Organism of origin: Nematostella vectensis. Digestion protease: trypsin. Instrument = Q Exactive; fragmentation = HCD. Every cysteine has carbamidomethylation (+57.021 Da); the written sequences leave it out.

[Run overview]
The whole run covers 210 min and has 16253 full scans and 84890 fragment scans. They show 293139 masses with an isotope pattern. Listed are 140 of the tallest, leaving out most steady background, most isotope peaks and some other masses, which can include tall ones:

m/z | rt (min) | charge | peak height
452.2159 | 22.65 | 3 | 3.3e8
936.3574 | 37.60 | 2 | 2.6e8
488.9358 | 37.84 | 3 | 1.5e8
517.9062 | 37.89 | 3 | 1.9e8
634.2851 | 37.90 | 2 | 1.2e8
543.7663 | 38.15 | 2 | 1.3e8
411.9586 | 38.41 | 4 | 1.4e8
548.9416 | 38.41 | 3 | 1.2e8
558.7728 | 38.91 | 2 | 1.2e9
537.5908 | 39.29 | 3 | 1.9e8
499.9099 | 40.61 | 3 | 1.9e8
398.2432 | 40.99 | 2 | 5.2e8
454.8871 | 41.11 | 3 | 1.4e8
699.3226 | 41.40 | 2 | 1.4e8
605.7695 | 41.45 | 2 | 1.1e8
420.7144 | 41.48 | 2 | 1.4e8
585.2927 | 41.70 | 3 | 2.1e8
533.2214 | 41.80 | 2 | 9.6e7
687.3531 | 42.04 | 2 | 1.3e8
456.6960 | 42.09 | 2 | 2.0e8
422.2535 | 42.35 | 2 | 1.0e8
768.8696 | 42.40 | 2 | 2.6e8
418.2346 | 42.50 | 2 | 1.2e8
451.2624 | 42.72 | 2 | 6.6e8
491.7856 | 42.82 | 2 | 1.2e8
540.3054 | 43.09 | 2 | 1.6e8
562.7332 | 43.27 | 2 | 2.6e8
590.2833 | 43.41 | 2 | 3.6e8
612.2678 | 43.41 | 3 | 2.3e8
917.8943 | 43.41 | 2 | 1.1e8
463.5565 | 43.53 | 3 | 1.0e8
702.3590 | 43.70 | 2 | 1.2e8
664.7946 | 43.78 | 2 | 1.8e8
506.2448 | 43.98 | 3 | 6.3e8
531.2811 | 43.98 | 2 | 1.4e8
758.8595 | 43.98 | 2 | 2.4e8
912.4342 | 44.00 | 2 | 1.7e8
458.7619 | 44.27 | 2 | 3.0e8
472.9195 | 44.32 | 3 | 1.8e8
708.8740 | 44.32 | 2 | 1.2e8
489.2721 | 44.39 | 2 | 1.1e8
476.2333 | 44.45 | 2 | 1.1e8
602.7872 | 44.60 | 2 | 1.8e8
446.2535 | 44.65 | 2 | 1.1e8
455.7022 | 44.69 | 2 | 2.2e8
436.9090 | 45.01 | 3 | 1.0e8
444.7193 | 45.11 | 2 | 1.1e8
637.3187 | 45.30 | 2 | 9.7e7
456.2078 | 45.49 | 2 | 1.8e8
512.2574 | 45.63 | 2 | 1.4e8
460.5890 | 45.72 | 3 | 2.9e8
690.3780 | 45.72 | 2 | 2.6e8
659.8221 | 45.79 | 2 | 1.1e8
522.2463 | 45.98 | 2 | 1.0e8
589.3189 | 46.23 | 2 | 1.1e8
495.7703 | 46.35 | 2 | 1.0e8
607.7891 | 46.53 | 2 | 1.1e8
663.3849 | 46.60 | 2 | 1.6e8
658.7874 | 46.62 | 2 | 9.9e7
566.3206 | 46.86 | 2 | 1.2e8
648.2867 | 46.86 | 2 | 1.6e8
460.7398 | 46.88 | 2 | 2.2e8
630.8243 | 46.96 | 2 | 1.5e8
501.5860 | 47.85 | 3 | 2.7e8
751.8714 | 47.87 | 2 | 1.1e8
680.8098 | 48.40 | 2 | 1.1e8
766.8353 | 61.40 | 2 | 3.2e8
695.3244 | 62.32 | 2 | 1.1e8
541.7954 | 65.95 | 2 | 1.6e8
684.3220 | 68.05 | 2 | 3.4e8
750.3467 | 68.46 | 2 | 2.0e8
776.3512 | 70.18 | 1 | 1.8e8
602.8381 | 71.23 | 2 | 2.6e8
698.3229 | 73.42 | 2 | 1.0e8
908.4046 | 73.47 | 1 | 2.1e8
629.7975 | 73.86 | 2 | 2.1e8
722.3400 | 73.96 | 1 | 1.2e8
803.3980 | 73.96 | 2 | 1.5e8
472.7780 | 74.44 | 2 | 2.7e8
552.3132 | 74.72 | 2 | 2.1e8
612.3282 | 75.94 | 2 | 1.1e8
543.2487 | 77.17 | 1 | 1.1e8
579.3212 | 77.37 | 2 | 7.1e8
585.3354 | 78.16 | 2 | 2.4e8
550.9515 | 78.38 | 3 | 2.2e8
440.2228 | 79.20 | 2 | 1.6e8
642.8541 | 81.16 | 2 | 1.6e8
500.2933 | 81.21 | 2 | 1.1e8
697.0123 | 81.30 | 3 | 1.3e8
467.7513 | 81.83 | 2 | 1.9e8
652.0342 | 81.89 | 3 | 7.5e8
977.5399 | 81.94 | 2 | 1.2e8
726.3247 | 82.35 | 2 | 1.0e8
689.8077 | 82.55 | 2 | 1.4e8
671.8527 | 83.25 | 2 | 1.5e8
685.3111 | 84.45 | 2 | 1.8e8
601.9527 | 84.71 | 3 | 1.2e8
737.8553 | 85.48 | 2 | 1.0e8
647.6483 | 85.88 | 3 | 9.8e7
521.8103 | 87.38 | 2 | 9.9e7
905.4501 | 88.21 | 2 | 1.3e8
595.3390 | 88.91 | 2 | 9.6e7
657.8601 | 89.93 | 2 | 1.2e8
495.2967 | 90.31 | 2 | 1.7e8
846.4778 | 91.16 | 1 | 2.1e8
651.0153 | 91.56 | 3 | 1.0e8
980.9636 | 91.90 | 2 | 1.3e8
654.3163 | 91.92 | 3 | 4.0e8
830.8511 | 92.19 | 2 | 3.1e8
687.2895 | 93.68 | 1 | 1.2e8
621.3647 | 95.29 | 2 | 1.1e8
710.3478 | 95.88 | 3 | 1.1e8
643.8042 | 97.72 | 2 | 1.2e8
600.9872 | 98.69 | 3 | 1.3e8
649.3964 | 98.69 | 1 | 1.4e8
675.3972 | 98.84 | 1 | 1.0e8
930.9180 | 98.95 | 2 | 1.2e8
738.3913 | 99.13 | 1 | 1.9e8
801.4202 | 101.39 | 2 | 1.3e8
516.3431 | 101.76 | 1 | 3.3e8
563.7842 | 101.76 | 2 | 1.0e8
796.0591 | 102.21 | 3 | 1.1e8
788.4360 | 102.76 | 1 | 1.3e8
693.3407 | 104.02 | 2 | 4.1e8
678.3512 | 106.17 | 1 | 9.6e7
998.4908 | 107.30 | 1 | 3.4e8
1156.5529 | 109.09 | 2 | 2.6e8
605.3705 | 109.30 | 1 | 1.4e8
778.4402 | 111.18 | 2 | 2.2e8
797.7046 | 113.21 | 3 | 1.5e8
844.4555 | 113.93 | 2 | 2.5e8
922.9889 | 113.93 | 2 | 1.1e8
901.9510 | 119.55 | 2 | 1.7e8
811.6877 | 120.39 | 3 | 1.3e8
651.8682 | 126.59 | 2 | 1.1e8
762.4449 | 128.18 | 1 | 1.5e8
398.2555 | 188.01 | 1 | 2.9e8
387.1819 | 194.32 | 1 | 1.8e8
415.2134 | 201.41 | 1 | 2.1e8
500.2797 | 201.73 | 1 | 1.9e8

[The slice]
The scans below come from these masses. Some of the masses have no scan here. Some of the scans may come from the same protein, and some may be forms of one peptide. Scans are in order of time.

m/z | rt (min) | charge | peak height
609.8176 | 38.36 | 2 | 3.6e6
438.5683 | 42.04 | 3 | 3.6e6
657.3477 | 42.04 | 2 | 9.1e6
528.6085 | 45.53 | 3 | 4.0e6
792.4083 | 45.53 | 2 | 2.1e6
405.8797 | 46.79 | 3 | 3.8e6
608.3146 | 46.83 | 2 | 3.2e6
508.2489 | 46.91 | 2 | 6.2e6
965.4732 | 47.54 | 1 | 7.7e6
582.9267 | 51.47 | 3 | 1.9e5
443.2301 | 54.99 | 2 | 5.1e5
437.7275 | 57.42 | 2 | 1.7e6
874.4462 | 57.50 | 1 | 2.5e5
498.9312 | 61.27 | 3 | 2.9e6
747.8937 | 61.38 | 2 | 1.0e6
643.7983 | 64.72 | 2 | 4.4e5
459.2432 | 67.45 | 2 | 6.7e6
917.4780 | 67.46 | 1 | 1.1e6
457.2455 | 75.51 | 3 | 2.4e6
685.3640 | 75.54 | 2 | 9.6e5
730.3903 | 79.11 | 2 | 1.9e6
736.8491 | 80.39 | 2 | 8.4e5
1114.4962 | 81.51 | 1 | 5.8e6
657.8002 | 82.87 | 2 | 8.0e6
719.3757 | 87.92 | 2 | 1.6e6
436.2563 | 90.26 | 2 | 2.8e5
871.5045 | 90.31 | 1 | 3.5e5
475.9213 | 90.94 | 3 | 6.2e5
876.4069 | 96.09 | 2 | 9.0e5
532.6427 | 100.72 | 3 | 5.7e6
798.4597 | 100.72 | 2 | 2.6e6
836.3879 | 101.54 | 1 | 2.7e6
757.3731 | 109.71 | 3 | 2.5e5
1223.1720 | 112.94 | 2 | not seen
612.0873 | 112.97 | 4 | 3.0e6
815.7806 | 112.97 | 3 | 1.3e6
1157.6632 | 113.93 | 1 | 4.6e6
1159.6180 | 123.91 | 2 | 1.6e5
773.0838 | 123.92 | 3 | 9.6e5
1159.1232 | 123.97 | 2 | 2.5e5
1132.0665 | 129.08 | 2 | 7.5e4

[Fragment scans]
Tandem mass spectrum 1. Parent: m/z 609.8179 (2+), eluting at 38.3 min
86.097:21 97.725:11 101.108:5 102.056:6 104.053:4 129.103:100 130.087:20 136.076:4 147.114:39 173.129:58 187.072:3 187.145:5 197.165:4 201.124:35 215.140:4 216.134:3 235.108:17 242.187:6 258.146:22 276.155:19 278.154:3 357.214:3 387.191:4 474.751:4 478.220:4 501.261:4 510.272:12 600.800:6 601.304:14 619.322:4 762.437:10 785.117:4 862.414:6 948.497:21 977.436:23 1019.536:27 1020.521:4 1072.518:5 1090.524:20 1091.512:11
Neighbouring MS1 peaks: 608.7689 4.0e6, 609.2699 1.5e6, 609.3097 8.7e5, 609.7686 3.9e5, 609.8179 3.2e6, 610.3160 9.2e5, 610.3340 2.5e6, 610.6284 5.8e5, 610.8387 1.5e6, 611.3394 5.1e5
Annotation:
147.114,y1
276.155,y2
619.322,y5
862.414,y7
977.436,y8
1090.524,y9
242.187,b2
357.214,b3
1072.518,b9
129.103,y1-H2O
130.087,y1-NH3
258.146,y2-H2O
387.191,y3-H2O
501.261,y4-NH3
101.108,a1
600.800,prec-H2O²⁺
601.304,prec-NH3²⁺
86.097,immonium L/I
102.056,immonium E
First choice: KLDQDTLEEK (99%)
From: Actin-interacting protein 1 (NEMVEDRAFT_v1g164461, A7RZB4)

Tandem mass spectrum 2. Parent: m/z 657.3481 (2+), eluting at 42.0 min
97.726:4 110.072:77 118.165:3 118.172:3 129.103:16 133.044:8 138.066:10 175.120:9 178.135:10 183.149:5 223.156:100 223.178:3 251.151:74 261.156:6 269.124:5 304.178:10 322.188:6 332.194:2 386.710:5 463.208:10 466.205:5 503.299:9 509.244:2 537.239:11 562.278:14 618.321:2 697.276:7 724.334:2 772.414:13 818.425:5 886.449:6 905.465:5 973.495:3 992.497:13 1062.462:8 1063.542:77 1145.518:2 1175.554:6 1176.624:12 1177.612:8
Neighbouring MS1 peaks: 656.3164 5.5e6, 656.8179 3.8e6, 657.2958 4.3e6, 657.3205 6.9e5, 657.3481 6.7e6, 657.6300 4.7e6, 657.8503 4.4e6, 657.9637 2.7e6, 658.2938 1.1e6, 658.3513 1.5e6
Annotation:
175.120,y1
503.299,y4
618.321,y5
818.425,y7
905.465,y8
992.497,y9
1063.542,y10
1176.624,y11
251.151,b2
322.188,b3
304.178,b3-H2O
223.156,a2
110.072,immonium H
First choice: HIASSSLDTNIR (99%)
From: Actin-interacting protein 1 (NEMVEDRAFT_v1g164461, A7RZB4)
Further peaks fit a co-eluting peptide: HGGVDACQGDSGGPIVCQR (3+, m/z 657.30): y3 463.208, b5 466.205, b6 537.239, y4 562.278, b7 697.276, y6 772.414, y9 973.495

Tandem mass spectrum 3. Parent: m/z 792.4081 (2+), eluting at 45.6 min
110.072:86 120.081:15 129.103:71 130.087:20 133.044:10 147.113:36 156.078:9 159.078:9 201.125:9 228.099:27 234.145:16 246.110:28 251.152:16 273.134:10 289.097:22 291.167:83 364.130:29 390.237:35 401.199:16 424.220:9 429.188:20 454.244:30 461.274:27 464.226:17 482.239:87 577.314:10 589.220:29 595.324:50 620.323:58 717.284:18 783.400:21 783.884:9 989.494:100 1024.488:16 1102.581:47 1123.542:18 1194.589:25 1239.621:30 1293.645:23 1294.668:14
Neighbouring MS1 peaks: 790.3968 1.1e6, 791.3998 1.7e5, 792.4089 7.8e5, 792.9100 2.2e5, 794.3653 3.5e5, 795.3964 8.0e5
Annotation:
147.113,y1
234.145,y2
291.167,y3
390.237,y4
461.274,y5
989.494,y10
1102.581,y11
620.323,y12²⁺
159.078,b2
246.110,b3
482.239,b5
595.324,b6
1123.542,b11
1194.589,b12
1293.645,b13
129.103,y1-H2O
130.087,y1-NH3
228.099,b3-H2O
464.226,b5-H2O
577.314,b6-H2O
454.244,a5
783.400,prec-H2O²⁺
251.152,HI internal
110.072,immonium H
First choice: SASVHIGQDEVAVGSK (99%)
From: Actin-interacting protein 1 (NEMVEDRAFT_v1g164461, A7RZB4)

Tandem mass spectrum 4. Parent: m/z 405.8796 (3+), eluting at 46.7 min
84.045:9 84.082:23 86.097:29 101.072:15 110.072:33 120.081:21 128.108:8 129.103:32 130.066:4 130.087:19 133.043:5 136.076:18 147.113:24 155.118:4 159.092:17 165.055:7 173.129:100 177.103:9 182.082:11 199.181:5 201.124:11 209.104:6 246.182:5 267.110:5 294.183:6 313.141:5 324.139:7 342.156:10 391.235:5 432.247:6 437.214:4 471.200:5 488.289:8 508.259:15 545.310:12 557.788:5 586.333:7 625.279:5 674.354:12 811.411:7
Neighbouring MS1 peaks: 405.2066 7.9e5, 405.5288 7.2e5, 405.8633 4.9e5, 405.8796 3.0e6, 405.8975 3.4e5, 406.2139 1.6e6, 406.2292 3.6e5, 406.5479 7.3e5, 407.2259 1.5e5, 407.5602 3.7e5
Annotation:
147.113,y1
294.183,y2
391.235,y3
488.289,y4
545.310,y5
674.354,y6
811.411,y7
508.259,y9²⁺
557.788,y10²⁺
201.124,b2
129.103,y1-H2O
130.087,y1-NH3
173.129,a2
267.110,HE internal
342.156,GFH internal
471.200,GFHE internal
84.045,immonium E-H2O
84.082,immonium K-NH3
110.072,immonium H
120.081,immonium F
First choice: TVGFHEGPPFK (99%)
From: Actin-interacting protein 1 (NEMVEDRAFT_v1g164461, A7RZB4)

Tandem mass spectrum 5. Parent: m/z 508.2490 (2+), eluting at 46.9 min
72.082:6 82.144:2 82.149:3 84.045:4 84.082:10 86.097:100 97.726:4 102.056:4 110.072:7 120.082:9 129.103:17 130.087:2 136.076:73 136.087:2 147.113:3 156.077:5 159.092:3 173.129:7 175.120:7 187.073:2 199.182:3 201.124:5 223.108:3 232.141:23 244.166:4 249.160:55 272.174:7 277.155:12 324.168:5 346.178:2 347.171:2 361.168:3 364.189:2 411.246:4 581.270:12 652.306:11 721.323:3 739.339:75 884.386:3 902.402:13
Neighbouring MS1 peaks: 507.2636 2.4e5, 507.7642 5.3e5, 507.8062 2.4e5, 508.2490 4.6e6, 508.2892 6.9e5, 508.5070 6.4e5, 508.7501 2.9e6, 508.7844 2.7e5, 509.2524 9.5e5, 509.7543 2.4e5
Annotation:
175.120,y1
232.141,y2
347.171,y3
581.270,y5
652.306,y6
739.339,y7
902.402,y8
277.155,b2
364.189,b3
721.323,y7-H2O
361.168,y7-H2O²⁺
884.386,y8-H2O
346.178,b3-H2O
249.160,a2
86.097,immonium L/I
120.082,immonium F
136.076,immonium Y
First choice: IYSASFDGR (99%)
From: Actin-interacting protein 1 (NEMVEDRAFT_v1g164461, A7RZB4)

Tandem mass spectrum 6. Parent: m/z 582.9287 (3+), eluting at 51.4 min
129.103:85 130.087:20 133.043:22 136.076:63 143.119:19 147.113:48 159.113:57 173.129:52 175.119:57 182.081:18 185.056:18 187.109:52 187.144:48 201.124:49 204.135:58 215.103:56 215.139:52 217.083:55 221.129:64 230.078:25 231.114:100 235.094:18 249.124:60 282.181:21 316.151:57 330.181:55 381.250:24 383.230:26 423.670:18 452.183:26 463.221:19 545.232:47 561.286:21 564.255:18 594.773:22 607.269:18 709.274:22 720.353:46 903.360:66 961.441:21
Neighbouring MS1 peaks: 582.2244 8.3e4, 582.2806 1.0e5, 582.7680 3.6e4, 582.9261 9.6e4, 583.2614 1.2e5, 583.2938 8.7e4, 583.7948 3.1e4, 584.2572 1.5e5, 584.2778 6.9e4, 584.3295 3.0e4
Annotation:
175.119,y1
709.274,y5
423.670,y6²⁺
903.360,y7
452.183,y7²⁺
545.232,y9²⁺
594.773,y10²⁺
230.078,b2
133.043,immonium C(cam)
First choice: DNDTLVSVGHDCCVR (99%)
From: Actin-interacting protein 1 (NEMVEDRAFT_v1g164461, A7RZB4)

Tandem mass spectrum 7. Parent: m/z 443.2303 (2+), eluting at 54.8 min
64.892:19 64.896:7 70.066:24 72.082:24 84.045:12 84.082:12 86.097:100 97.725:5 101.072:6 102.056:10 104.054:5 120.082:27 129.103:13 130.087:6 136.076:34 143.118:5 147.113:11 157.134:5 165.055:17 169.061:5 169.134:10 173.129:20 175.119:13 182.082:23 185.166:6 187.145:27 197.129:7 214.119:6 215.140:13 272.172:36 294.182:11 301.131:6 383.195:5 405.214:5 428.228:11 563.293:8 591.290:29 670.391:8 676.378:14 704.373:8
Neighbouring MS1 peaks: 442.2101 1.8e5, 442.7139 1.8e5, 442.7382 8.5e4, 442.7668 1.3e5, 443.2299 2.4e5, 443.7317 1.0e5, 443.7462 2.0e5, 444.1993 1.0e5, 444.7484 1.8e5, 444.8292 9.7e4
Annotation: no assignments
First choice: no reliable match

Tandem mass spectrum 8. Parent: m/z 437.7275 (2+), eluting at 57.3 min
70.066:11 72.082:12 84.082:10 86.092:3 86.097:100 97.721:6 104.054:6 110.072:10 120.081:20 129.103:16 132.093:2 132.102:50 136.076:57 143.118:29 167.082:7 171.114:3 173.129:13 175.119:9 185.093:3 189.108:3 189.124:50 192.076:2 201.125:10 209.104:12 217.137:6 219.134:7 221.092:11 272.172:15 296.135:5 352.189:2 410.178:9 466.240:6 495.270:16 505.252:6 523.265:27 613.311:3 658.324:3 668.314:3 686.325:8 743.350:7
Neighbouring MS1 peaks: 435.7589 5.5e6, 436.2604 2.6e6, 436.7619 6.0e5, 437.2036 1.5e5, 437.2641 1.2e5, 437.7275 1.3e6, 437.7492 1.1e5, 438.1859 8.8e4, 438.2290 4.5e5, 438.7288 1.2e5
Annotation:
132.102,y1
189.124,y2
352.189,y3
209.104,b2
296.135,b3
410.178,b5
523.265,b6
686.325,b7
743.350,b8
171.114,y2-H2O
505.252,b6-H2O
668.314,b7-H2O
495.270,a6
221.092,YG internal
86.097,immonium L/I
110.072,immonium H
136.076,immonium Y
First choice: AHSGGIYGL (99%)
From: Actin-interacting protein 1 (NEMVEDRAFT_v1g164461, A7RZB4)

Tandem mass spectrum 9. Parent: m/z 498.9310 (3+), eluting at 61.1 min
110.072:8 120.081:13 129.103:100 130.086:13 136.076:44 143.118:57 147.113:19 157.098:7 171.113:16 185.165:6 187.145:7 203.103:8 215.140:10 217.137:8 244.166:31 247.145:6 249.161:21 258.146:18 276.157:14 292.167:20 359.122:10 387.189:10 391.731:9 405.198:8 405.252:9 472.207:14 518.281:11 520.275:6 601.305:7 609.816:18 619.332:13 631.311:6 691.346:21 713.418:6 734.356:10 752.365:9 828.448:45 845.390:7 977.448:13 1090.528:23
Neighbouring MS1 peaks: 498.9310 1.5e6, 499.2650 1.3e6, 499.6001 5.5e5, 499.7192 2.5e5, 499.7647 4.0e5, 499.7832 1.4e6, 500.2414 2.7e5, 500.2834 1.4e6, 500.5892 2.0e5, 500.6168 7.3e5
Against scan 1, the neutral mass is about 276.15 Da heavier. Recurring here: that scan's y1, y2, y5, y8 and y9.
Annotation:
147.113,y1
276.157,y2
405.198,y3
203.103,y3²⁺
518.281,y4
619.332,y5
734.356,y6
977.448,y8
1090.528,y9
609.816,y10²⁺
691.346,y11²⁺
405.252,b3
129.103,y1-H2O
130.086,y1-NH3
258.146,y2-H2O
387.189,y3-H2O
845.390,y7-NH3
601.305,b10-H2O²⁺
249.161,a2
187.145,TL-CO internal
215.140,TL internal
292.167,YK internal
359.122,DQD internal
472.207,LDQD internal
520.275,YKLD internal
136.076,immonium Y
First choice: IYKLDQDTLEEK (99%)
From: Actin-interacting protein 1 (NEMVEDRAFT_v1g164461, A7RZB4)

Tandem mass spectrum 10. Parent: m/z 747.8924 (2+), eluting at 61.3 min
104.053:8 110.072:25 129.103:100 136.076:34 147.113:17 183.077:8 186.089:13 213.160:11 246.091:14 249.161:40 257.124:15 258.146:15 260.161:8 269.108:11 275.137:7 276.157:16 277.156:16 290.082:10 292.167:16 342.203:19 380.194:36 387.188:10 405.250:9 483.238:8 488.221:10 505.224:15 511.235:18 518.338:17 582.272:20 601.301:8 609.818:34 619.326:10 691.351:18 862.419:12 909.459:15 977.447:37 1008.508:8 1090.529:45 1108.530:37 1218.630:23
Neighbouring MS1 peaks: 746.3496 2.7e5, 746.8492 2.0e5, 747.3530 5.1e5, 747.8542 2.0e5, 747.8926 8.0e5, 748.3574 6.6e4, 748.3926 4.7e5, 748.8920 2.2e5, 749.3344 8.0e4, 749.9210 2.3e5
Same neutral mass as scan 9, in a different charge state and at about the same time. The peaks in common include scan 9's b3, y1, y2, y5, y8, y9, y10²⁺ and y11²⁺.
Annotation:
147.113,y1
276.157,y2
619.326,y5
862.419,y7
977.447,y8
1090.529,y9
1218.630,y10
609.818,y10²⁺
691.351,y11²⁺
277.156,b2
405.250,b3
518.338,b4
129.103,y1-H2O
258.146,y2-H2O
387.188,y3-H2O
249.161,a2
292.167,YK internal
136.076,immonium Y
First choice: IYKLDQDTLEEK (99%)
From: Actin-interacting protein 1 (NEMVEDRAFT_v1g164461, A7RZB4)

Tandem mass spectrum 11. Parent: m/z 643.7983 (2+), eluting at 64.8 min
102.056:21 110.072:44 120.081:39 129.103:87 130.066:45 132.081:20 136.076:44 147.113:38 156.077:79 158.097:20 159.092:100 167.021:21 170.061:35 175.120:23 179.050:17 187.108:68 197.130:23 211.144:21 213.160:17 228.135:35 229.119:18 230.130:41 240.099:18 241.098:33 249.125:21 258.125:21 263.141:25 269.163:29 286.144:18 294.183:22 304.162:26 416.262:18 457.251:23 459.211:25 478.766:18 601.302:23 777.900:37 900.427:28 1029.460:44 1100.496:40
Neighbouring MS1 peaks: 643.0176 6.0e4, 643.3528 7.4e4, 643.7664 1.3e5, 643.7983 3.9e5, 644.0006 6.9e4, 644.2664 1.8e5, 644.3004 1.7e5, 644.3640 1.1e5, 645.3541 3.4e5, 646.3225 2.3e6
Annotation:
147.113,y1
294.183,y2
457.251,y3
601.302,y5
900.427,y8
1029.460,y9
1100.496,y10
258.125,b2
129.103,y1-H2O
230.130,a2
102.056,immonium E
120.081,immonium F
136.076,immonium Y
159.092,immonium W
First choice: WAENGQGSYFK (99%)
From: Actin-interacting protein 1 (NEMVEDRAFT_v1g164461, A7RZB4)

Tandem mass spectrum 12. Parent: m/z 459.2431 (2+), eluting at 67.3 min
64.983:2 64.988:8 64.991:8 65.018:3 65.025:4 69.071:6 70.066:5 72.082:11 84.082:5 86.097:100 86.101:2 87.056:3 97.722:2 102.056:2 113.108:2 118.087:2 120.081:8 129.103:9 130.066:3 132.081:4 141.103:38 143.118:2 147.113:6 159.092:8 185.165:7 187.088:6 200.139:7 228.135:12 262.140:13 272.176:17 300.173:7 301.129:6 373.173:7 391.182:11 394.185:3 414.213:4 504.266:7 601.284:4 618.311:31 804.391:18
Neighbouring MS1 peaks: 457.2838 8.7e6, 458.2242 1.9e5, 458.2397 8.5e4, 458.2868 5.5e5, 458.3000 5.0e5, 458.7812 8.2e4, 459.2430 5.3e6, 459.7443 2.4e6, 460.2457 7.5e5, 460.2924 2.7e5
Annotation:
147.113,y1
262.140,y2
391.182,y3
504.266,y4
618.311,y5
804.391,y6
300.173,b2
414.213,b3
129.103,y1-H2O
373.173,y3-H2O
601.284,y5-NH3
394.185,y6-NH3²⁺
272.176,a2
200.139,NI-CO internal
228.135,NI internal
301.129,WN internal
84.082,immonium K-NH3
86.097,immonium L/I
87.056,immonium N
102.056,immonium E
159.092,immonium W
First choice: IWNIEDK (99%)
From: Actin-interacting protein 1 (NEMVEDRAFT_v1g164461, A7RZB4)

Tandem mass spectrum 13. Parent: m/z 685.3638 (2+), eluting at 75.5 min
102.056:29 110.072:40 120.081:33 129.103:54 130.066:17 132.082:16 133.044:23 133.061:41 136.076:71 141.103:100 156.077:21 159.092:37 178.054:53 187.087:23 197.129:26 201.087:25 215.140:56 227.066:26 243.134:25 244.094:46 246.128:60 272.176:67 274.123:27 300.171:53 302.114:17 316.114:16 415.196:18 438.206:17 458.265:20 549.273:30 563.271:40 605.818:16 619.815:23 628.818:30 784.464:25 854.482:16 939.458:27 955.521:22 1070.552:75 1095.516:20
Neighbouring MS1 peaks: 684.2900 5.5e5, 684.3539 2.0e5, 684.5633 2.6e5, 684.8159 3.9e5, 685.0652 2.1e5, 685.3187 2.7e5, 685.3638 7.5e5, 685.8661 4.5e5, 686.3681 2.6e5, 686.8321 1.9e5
Annotation:
854.482,y7
955.521,y8
1070.552,y9
628.818,y10²⁺
300.171,b2
415.196,b3
563.271,b9²⁺
619.815,b10²⁺
272.176,a2
110.072,immonium H
159.092,immonium W
First choice: IWDTTQKDHLL (99%)
From: Actin-interacting protein 1 (NEMVEDRAFT_v1g164461, A7RZB4)

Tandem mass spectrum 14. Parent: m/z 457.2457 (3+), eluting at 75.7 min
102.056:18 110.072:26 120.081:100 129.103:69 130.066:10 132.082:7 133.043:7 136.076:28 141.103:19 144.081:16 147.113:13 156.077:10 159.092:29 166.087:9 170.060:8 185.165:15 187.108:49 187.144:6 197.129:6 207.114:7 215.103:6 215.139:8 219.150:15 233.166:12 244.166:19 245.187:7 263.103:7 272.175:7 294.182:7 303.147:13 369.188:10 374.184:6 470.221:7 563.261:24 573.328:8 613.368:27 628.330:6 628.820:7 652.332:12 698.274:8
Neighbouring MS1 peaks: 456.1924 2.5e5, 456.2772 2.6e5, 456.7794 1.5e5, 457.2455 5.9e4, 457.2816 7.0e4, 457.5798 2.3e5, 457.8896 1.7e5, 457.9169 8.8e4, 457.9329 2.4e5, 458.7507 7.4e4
Annotation: no assignments
First choice: none found

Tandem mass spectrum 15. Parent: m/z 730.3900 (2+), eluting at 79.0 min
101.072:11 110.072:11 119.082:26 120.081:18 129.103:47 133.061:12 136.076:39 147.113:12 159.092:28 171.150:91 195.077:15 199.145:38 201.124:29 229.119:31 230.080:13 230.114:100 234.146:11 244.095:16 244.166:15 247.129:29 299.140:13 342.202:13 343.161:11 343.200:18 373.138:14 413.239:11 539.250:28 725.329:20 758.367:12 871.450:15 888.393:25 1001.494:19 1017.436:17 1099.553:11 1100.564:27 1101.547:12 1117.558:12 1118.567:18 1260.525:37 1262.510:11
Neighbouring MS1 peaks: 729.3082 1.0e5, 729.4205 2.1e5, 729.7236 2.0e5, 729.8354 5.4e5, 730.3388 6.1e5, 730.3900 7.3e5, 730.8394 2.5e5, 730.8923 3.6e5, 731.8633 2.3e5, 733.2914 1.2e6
Annotation:
247.129,y2
230.114,b2
343.200,b3
1001.494,b9
1100.564,b10
229.119,y2-H2O
342.202,y3-H2O
101.072,immonium Q
First choice: TQISGEKQEVIDL (80%)
From: Actin-interacting protein 1 (NEMVEDRAFT_v1g164461, A7RZB4), if the peptide is right

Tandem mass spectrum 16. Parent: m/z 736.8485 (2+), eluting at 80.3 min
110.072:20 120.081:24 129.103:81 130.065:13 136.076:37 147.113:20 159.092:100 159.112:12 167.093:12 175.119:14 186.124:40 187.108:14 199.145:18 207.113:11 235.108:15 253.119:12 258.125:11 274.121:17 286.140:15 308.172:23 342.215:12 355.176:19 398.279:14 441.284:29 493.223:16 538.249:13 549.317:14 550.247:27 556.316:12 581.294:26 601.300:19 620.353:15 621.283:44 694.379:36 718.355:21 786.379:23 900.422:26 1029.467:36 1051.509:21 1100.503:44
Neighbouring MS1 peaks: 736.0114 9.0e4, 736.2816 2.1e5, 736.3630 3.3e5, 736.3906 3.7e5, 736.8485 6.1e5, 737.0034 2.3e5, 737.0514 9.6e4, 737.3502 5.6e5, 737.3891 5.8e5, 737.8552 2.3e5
Against scan 11, this peptide measures about 186.10 Da heavier. Recurring here: that scan's y1, y5, y8, y9 and y10.
Annotation:
147.113,y1
601.300,y5
786.379,y7
900.422,y8
1029.467,y9
1100.503,y10
187.108,b2
129.103,y1-H2O
355.176,b3-H2O
159.112,a2
120.081,immonium F
136.076,immonium Y
159.092,immonium W
First choice: VSWAENGQGSYFK (99%)
From: Actin-interacting protein 1 (NEMVEDRAFT_v1g164461, A7RZB4)

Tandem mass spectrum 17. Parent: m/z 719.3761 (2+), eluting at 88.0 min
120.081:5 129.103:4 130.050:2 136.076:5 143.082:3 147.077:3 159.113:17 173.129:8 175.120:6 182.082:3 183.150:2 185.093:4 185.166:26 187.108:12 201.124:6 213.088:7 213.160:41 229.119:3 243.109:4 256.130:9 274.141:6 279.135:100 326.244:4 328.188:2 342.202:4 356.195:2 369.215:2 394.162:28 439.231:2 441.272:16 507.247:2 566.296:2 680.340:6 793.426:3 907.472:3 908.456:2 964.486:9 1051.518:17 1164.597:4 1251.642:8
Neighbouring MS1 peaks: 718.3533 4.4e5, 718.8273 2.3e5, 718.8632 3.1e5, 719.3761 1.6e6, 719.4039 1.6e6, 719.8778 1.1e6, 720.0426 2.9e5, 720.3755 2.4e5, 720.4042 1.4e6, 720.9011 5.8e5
Annotation:
175.120,y1
566.296,y4
680.340,y5
793.426,y6
907.472,y7
964.486,y8
1051.518,y9
1164.597,y10
1251.642,y11
187.108,b2
274.141,b3
256.130,b3-H2O
369.215,b4-H2O
159.113,a2
136.076,immonium Y
First choice: SVSLSGNINYLDR (99%)
From: Actin-interacting protein 1 (NEMVEDRAFT_v1g164461, A7RZB4)

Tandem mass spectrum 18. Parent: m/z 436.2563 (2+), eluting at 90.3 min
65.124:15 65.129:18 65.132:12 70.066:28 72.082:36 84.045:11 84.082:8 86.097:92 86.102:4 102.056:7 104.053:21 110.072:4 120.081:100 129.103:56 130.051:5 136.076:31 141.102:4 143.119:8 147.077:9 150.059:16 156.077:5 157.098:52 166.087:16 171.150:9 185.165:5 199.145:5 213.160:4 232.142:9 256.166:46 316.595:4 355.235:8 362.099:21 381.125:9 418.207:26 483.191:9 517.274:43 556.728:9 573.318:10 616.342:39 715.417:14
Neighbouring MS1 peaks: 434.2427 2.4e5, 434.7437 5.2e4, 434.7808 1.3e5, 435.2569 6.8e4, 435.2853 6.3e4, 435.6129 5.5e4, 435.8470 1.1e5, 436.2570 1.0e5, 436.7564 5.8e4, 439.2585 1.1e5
Annotation:
232.142,y2
418.207,y4
517.274,y5
616.342,y6
715.417,y7
157.098,b1
256.166,b2
355.235,b3
129.103,a1
171.150,VV-CO internal
199.145,VV internal
72.082,immonium V
84.045,immonium E-H2O
86.097,immonium L/I
102.056,immonium E
First choice: [+43.0058]-IVVVGEGR (90%)
From: Actin-interacting protein 1 (NEMVEDRAFT_v1g164461, A7RZB4)

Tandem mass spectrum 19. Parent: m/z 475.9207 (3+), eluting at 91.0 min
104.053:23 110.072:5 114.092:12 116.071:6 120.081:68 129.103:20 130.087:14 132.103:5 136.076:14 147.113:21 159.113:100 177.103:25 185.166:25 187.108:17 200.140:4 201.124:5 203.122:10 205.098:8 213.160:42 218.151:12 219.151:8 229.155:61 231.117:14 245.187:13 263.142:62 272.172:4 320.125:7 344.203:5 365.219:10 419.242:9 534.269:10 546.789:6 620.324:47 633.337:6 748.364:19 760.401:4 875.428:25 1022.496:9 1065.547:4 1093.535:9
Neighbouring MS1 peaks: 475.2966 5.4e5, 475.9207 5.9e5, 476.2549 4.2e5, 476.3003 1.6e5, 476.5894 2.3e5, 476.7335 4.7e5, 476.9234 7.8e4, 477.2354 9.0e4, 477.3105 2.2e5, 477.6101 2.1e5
Annotation:
147.113,y1
218.151,y2
365.219,y3
546.789,y9²⁺
620.324,y10²⁺
187.108,b2
129.103,y1-H2O
130.087,y1-NH3
200.140,y2-H2O
201.124,y2-NH3
159.113,a2
120.081,immonium F
First choice: SVFIRDVEDFAK (90%)
From: Actin-interacting protein 1 (NEMVEDRAFT_v1g164461, A7RZB4)
Further peaks fit a co-eluting peptide: GFDVDFPR (2+, m/z 476.73): b2 205.098, y2 272.172, b3 320.125, y3 419.242, y4 534.269, y5 633.337, y6 748.364

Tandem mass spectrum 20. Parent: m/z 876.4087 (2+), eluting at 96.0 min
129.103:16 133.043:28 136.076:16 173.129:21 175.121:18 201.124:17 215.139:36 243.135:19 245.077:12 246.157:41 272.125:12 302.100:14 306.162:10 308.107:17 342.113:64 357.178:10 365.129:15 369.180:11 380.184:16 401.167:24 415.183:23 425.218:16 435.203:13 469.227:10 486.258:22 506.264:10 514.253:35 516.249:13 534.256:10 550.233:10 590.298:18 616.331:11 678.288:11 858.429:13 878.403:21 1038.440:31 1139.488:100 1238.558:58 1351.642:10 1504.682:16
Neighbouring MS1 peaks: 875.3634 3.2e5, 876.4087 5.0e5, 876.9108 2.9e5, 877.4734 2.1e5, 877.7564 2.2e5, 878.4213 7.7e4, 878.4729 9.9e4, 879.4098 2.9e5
Annotation:
175.121,y1
306.162,y2
435.203,y3
550.233,y4
678.288,y5
878.403,y7
1038.440,y8
1139.488,y9
1238.558,y10
1351.642,y11
272.125,b3
401.167,b4
514.253,b5
129.103,a2
486.258,a5
173.129,VT-CO internal
201.124,VT internal
215.139,EL-CO internal
243.135,EL internal
245.077,DE internal
302.100,GDE internal
357.178,LQD internal
415.183,GDEL internal
133.043,immonium C(cam)
First choice: VGDELVTCSLQDEMR (99%)
From: Actin-interacting protein 1 (NEMVEDRAFT_v1g164461, A7RZB4)

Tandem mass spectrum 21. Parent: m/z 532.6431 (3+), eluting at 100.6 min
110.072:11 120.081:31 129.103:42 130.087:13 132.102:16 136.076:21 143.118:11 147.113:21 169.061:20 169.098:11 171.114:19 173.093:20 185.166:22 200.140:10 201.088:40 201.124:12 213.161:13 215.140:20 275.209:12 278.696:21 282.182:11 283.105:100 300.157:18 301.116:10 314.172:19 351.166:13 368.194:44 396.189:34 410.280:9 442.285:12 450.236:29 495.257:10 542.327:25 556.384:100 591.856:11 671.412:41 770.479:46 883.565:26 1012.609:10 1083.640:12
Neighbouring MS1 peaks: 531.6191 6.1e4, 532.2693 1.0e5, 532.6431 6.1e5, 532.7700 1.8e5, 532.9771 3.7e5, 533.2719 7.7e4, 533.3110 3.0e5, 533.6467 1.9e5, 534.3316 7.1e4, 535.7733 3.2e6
Annotation:
147.113,y1
275.209,y2
556.384,y5
278.696,y5²⁺
671.412,y6
770.479,y7
883.565,y8
442.285,y8²⁺
1012.609,y9
1083.640,y10
542.327,y10²⁺
591.856,y11²⁺
301.116,b3
129.103,y1-H2O
130.087,y1-NH3
169.061,b2-H2O
283.105,b3-H2O
396.189,b4-H2O
495.257,b5-H2O
143.118,VA-CO internal
169.098,PA internal
171.114,VA internal
173.093,AE-CO internal
185.166,LV-CO internal
201.088,AE internal
213.161,LV internal
282.182,PAL internal
300.157,VAE internal
314.172,AEI internal
410.280,PALK internal
First choice: EGNLVAEIVDPALKK (99%)
From: Actin-interacting protein 1 (NEMVEDRAFT_v1g164461, A7RZB4)

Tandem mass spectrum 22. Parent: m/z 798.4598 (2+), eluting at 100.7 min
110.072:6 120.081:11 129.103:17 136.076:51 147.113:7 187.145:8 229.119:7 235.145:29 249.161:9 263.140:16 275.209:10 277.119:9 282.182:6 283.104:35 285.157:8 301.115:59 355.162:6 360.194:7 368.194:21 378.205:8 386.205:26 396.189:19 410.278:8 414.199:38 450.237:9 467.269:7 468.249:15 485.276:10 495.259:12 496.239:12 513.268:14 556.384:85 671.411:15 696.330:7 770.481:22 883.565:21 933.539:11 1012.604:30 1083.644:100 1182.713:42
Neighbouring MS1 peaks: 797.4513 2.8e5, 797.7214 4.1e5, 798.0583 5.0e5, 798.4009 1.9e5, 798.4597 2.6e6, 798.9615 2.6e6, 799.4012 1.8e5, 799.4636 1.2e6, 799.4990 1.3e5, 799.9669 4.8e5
Same neutral mass as scan 21, at another charge and at about the same time. The peaks in common include scan 21's y1, y2, y5, y6, y7, y8, y9 and y10.
Annotation:
147.113,y1
275.209,y2
556.384,y5
671.411,y6
770.481,y7
883.565,y8
1012.604,y9
1083.644,y10
1182.713,y11
301.115,b3
414.199,b4
513.268,b5
129.103,y1-H2O
283.104,b3-H2O
396.189,b4-H2O
495.259,b5-H2O
496.239,b5-NH3
386.205,a4
485.276,a5
282.182,PAL internal
285.157,GNL internal
410.278,PALK internal
First choice: EGNLVAEIVDPALKK (99%)
From: Actin-interacting protein 1 (NEMVEDRAFT_v1g164461, A7RZB4)

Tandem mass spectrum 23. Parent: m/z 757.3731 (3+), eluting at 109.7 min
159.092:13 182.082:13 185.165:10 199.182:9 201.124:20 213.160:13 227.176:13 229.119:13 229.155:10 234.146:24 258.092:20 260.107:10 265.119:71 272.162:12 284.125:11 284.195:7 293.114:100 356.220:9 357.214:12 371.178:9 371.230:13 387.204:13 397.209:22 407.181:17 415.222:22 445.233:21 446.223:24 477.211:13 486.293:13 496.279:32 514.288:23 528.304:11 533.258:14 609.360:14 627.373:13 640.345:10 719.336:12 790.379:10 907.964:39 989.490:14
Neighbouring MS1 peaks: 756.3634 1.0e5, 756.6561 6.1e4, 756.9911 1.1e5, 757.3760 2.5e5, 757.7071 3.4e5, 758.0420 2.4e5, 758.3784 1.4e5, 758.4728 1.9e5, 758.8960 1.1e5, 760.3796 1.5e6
Annotation:
234.146,y2
446.223,y4
533.258,y5
719.336,y6
790.379,y7
907.964,y17²⁺
989.490,y18²⁺
293.114,b2
265.119,a2
201.124,DI-CO internal
229.119,DI internal
258.092,PC internal
357.214,IKD internal
371.178,PCI internal
159.092,immonium W
First choice: YEYPCIGGAIKDIAWSPDSK (90%)
From: Actin-interacting protein 1 (NEMVEDRAFT_v1g164461, A7RZB4)

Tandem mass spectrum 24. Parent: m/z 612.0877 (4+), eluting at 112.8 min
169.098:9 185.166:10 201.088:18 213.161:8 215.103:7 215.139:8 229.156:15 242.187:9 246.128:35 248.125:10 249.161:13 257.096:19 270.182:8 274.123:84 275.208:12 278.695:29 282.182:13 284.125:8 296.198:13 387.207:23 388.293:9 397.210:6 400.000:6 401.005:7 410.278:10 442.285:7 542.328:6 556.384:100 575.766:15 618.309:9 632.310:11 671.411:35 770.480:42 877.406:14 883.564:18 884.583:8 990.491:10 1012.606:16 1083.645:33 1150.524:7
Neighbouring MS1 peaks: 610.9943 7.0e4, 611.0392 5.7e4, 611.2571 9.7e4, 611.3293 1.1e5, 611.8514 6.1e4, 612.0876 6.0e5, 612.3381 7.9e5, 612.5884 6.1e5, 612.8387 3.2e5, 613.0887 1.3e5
Against scan 21, the neutral mass is about 849.41 Da heavier. The peaks in common include scan 21's y5²⁺, y6, y7, y8, y8²⁺, y9, y10 and y10²⁺. Moved by the same mass: scan 21's b3 to 1150.524 (b10 here).
Annotation:
275.208,y2
388.293,y3
556.384,y5
278.695,y5²⁺
671.411,y6
770.480,y7
883.564,y8
442.285,y8²⁺
1012.606,y9
1083.645,y10
542.328,y10²⁺
274.123,b2
387.207,b3
1150.524,b10
575.766,b10²⁺
632.310,b11²⁺
270.182,y5-NH3²⁺
246.128,a2
169.098,PA internal
185.166,LV-CO internal
201.088,AE internal
213.161,LV internal
215.103,VD internal
242.187,LK internal
282.182,PAL internal
284.125,DPA internal
397.210,DPAL internal
410.278,PALK internal
First choice: LCLYDGKEGNLVAEIVDPALKK (99%)
From: Actin-interacting protein 1 (NEMVEDRAFT_v1g164461, A7RZB4)

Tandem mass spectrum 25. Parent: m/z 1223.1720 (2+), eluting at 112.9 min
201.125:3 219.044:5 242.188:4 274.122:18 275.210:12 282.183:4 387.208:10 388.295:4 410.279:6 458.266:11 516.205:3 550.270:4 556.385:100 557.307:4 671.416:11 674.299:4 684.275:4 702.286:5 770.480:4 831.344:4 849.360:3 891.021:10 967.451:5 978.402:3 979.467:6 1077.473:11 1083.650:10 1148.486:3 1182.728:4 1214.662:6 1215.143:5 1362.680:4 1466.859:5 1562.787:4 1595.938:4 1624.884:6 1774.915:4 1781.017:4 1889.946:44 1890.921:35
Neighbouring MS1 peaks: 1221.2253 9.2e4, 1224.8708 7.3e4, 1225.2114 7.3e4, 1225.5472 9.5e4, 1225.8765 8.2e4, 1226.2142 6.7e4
Same neutral mass as scan 24, in a different charge state and at about the same time. Recurring here: that scan's b2, b3, y2, y3, y5, y6, y7 and y10.
Annotation:
275.210,y2
388.295,y3
556.385,y5
671.416,y6
770.480,y7
1083.650,y10
1182.728,y11
1466.859,y14
1595.938,y15
1781.017,y17
891.021,y17²⁺
274.122,b2
387.208,b3
550.270,b4
979.467,b8
1362.680,b12
1562.787,b14
1774.915,b16
1889.946,b17
1214.662,prec-NH3²⁺
242.188,LK internal
282.183,PAL internal
410.279,PALK internal
First choice: LCLYDGKEGNLVAEIVDPALKK (99%)
From: Actin-interacting protein 1 (NEMVEDRAFT_v1g164461, A7RZB4)

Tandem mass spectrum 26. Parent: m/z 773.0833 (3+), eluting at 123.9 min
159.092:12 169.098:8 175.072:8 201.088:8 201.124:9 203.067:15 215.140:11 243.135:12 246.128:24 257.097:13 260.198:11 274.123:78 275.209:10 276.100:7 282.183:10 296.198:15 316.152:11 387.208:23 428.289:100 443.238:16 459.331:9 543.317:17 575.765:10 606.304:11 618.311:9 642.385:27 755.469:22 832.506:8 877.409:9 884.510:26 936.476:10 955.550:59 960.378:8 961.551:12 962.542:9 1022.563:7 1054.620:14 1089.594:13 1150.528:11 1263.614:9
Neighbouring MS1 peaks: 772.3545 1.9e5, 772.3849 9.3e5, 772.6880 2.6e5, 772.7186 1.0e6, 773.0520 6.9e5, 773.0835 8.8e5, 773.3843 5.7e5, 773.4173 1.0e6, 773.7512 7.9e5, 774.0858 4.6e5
Compared with scan 24, this peptide measures about 128.09 Da lighter. Recurring here: that scan's b2, b3, b10 and b10²⁺. Shifted by that mass: scan 24's y3 to 260.198 (y2 here), y5 to 428.289 (y4 here), y6 to 543.317 (y5 here), y7 to 642.385 (y6 here), y8 to 755.469 (y7 here).
Annotation:
260.198,y2
428.289,y4
543.317,y5
642.385,y6
755.469,y7
884.510,y8
955.550,y9
1054.620,y10
1022.563,y19²⁺
274.123,b2
387.208,b3
1150.528,b10
575.765,b10²⁺
1263.614,b11
936.476,b17-H2O²⁺
246.128,a2
169.098,PA internal
201.088,AE internal
215.140,EI-CO internal
243.135,EI internal
282.183,PAL internal
First choice: LCLYDGKEGNLVAEIVDPALK (99%)
From: Actin-interacting protein 1 (NEMVEDRAFT_v1g164461, A7RZB4)

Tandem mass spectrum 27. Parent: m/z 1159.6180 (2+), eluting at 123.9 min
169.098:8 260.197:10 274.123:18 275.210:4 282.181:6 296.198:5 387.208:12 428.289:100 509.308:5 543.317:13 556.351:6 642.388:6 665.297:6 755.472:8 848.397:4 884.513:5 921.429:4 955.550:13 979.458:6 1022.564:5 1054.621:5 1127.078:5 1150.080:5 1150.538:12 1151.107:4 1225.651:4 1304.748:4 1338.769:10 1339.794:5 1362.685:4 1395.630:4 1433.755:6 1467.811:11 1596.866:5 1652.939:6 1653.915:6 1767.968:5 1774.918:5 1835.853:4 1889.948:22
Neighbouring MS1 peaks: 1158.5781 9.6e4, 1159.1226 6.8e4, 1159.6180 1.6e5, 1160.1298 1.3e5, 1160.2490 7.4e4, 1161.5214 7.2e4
Annotation:
260.197,y2
428.289,y4
543.317,y5
642.388,y6
755.472,y7
884.513,y8
955.550,y9
1054.621,y10
1338.769,y13
1467.811,y14
1652.939,y16
1767.968,y17
1022.564,y19²⁺
274.123,b2
387.208,b3
665.297,b5
979.458,b8
1150.538,b10
1362.685,b12
1774.918,b16
1889.948,b17
169.098,PA internal
282.181,PAL internal
First choice: LCLYDGKEGNLVAEIVDPALK as its M+1 isotope (99%)
From: Actin-interacting protein 1 (NEMVEDRAFT_v1g164461, A7RZB4)

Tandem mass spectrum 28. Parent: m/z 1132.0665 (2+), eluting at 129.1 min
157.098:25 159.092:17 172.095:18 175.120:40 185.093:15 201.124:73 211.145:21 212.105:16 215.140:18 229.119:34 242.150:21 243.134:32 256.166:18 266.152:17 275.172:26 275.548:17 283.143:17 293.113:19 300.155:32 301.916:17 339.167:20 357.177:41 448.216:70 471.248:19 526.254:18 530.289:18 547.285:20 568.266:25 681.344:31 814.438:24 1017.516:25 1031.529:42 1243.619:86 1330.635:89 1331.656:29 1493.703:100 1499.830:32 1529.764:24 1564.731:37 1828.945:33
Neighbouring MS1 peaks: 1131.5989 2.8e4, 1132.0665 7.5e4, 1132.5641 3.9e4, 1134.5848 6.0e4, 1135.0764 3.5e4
Annotation:
175.120,y1
448.216,y4
547.285,y5
1031.529,y10
1243.619,y12
1330.635,y13
1493.703,y14
1564.731,y15
357.177,b3
339.167,b3-H2O
568.266,b5-NH3
681.344,b6-NH3
157.098,SP-CO internal
185.093,SP internal
201.124,EV-CO internal
229.119,EV internal
242.150,AVA internal
300.155,DLA internal
159.092,immonium W
First choice: QEVIDLAYSPDGGWLAVASDR as its M+1 isotope (90%)
From: Actin-interacting protein 1 (NEMVEDRAFT_v1g164461, A7RZB4)

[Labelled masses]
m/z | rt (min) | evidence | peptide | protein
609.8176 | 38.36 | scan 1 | KLDQDTLEEK | Actin-interacting protein 1 (A7RZB4)
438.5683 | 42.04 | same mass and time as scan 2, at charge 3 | HIASSSLDTNIR | Actin-interacting protein 1 (A7RZB4)
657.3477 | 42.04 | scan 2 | HIASSSLDTNIR | Actin-interacting protein 1 (A7RZB4)
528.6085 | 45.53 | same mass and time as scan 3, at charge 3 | SASVHIGQDEVAVGSK | Actin-interacting protein 1 (A7RZB4)
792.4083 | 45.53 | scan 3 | SASVHIGQDEVAVGSK | Actin-interacting protein 1 (A7RZB4)
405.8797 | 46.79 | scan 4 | TVGFHEGPPFK | Actin-interacting protein 1 (A7RZB4)
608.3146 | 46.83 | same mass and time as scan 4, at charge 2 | TVGFHEGPPFK | Actin-interacting protein 1 (A7RZB4)
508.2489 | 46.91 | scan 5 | IYSASFDGR | Actin-interacting protein 1 (A7RZB4)
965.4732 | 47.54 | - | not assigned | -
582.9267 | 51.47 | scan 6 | DNDTLVSVGHDCCVR | Actin-interacting protein 1 (A7RZB4)
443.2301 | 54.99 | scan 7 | not assigned | -
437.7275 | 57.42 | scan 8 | AHSGGIYGL | Actin-interacting protein 1 (A7RZB4)
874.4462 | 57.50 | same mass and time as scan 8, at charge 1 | AHSGGIYGL | Actin-interacting protein 1 (A7RZB4)
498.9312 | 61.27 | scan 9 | IYKLDQDTLEEK | Actin-interacting protein 1 (A7RZB4)
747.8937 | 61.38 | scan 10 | IYKLDQDTLEEK | Actin-interacting protein 1 (A7RZB4)
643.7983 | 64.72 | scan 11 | WAENGQGSYFK | Actin-interacting protein 1 (A7RZB4)
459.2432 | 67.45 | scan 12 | IWNIEDK | Actin-interacting protein 1 (A7RZB4)
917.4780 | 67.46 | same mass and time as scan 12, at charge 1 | IWNIEDK | Actin-interacting protein 1 (A7RZB4)
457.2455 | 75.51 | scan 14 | not assigned | -
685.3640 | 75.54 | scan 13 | IWDTTQKDHLL | Actin-interacting protein 1 (A7RZB4)
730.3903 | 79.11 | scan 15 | TQISGEKQEVIDL (uncertain) | Actin-interacting protein 1 (A7RZB4), if the peptide is right
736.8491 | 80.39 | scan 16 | VSWAENGQGSYFK | Actin-interacting protein 1 (A7RZB4)
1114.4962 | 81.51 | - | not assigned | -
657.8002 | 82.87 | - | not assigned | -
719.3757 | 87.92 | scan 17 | SVSLSGNINYLDR | Actin-interacting protein 1 (A7RZB4)
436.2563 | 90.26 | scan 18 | [+43.0058]-IVVVGEGR | Actin-interacting protein 1 (A7RZB4)
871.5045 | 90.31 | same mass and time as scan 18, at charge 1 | [+43.0058]-IVVVGEGR | Actin-interacting protein 1 (A7RZB4)
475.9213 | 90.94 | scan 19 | SVFIRDVEDFAK | Actin-interacting protein 1 (A7RZB4)
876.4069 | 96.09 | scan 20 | VGDELVTCSLQDEMR | Actin-interacting protein 1 (A7RZB4)
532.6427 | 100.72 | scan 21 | EGNLVAEIVDPALKK | Actin-interacting protein 1 (A7RZB4)
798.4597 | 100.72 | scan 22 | EGNLVAEIVDPALKK | Actin-interacting protein 1 (A7RZB4)
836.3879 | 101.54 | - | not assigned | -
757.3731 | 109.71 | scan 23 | YEYPCIGGAIKDIAWSPDSK | Actin-interacting protein 1 (A7RZB4)
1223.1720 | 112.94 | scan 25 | LCLYDGKEGNLVAEIVDPALKK | Actin-interacting protein 1 (A7RZB4)
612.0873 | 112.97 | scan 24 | LCLYDGKEGNLVAEIVDPALKK | Actin-interacting protein 1 (A7RZB4)
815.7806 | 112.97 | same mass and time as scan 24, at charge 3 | LCLYDGKEGNLVAEIVDPALKK | Actin-interacting protein 1 (A7RZB4)
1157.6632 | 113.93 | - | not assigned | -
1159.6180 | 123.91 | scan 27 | LCLYDGKEGNLVAEIVDPALK as its M+1 isotope | Actin-interacting protein 1 (A7RZB4)
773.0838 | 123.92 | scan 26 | LCLYDGKEGNLVAEIVDPALK | Actin-interacting protein 1 (A7RZB4)
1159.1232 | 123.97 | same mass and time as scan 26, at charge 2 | LCLYDGKEGNLVAEIVDPALK | Actin-interacting protein 1 (A7RZB4)
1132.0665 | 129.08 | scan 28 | QEVIDLAYSPDGGWLAVASDR as its M+1 isotope | Actin-interacting protein 1 (A7RZB4)

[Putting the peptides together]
- Scans 1, 2, 3, 4, 5, 6, 8, 9, 10, 11, 12, 13, 16, 17, 18, 19, 20, 21, 22, 23, 24, 25, 26, 27 and 28: 21 peptides of Actin-interacting protein 1 (NEMVEDRAFT_v1g164461, A7RZB4). These scans cover residues 39-50, 84-94, 96-115, 117-124, 171-181, 214-244, 264-270, 298-310, 339-347, 349-361, 375-389, 450-465, 471-482, 490-510, 545-556 and 585-599 of its 606 residues. Scan 15 may belong here too.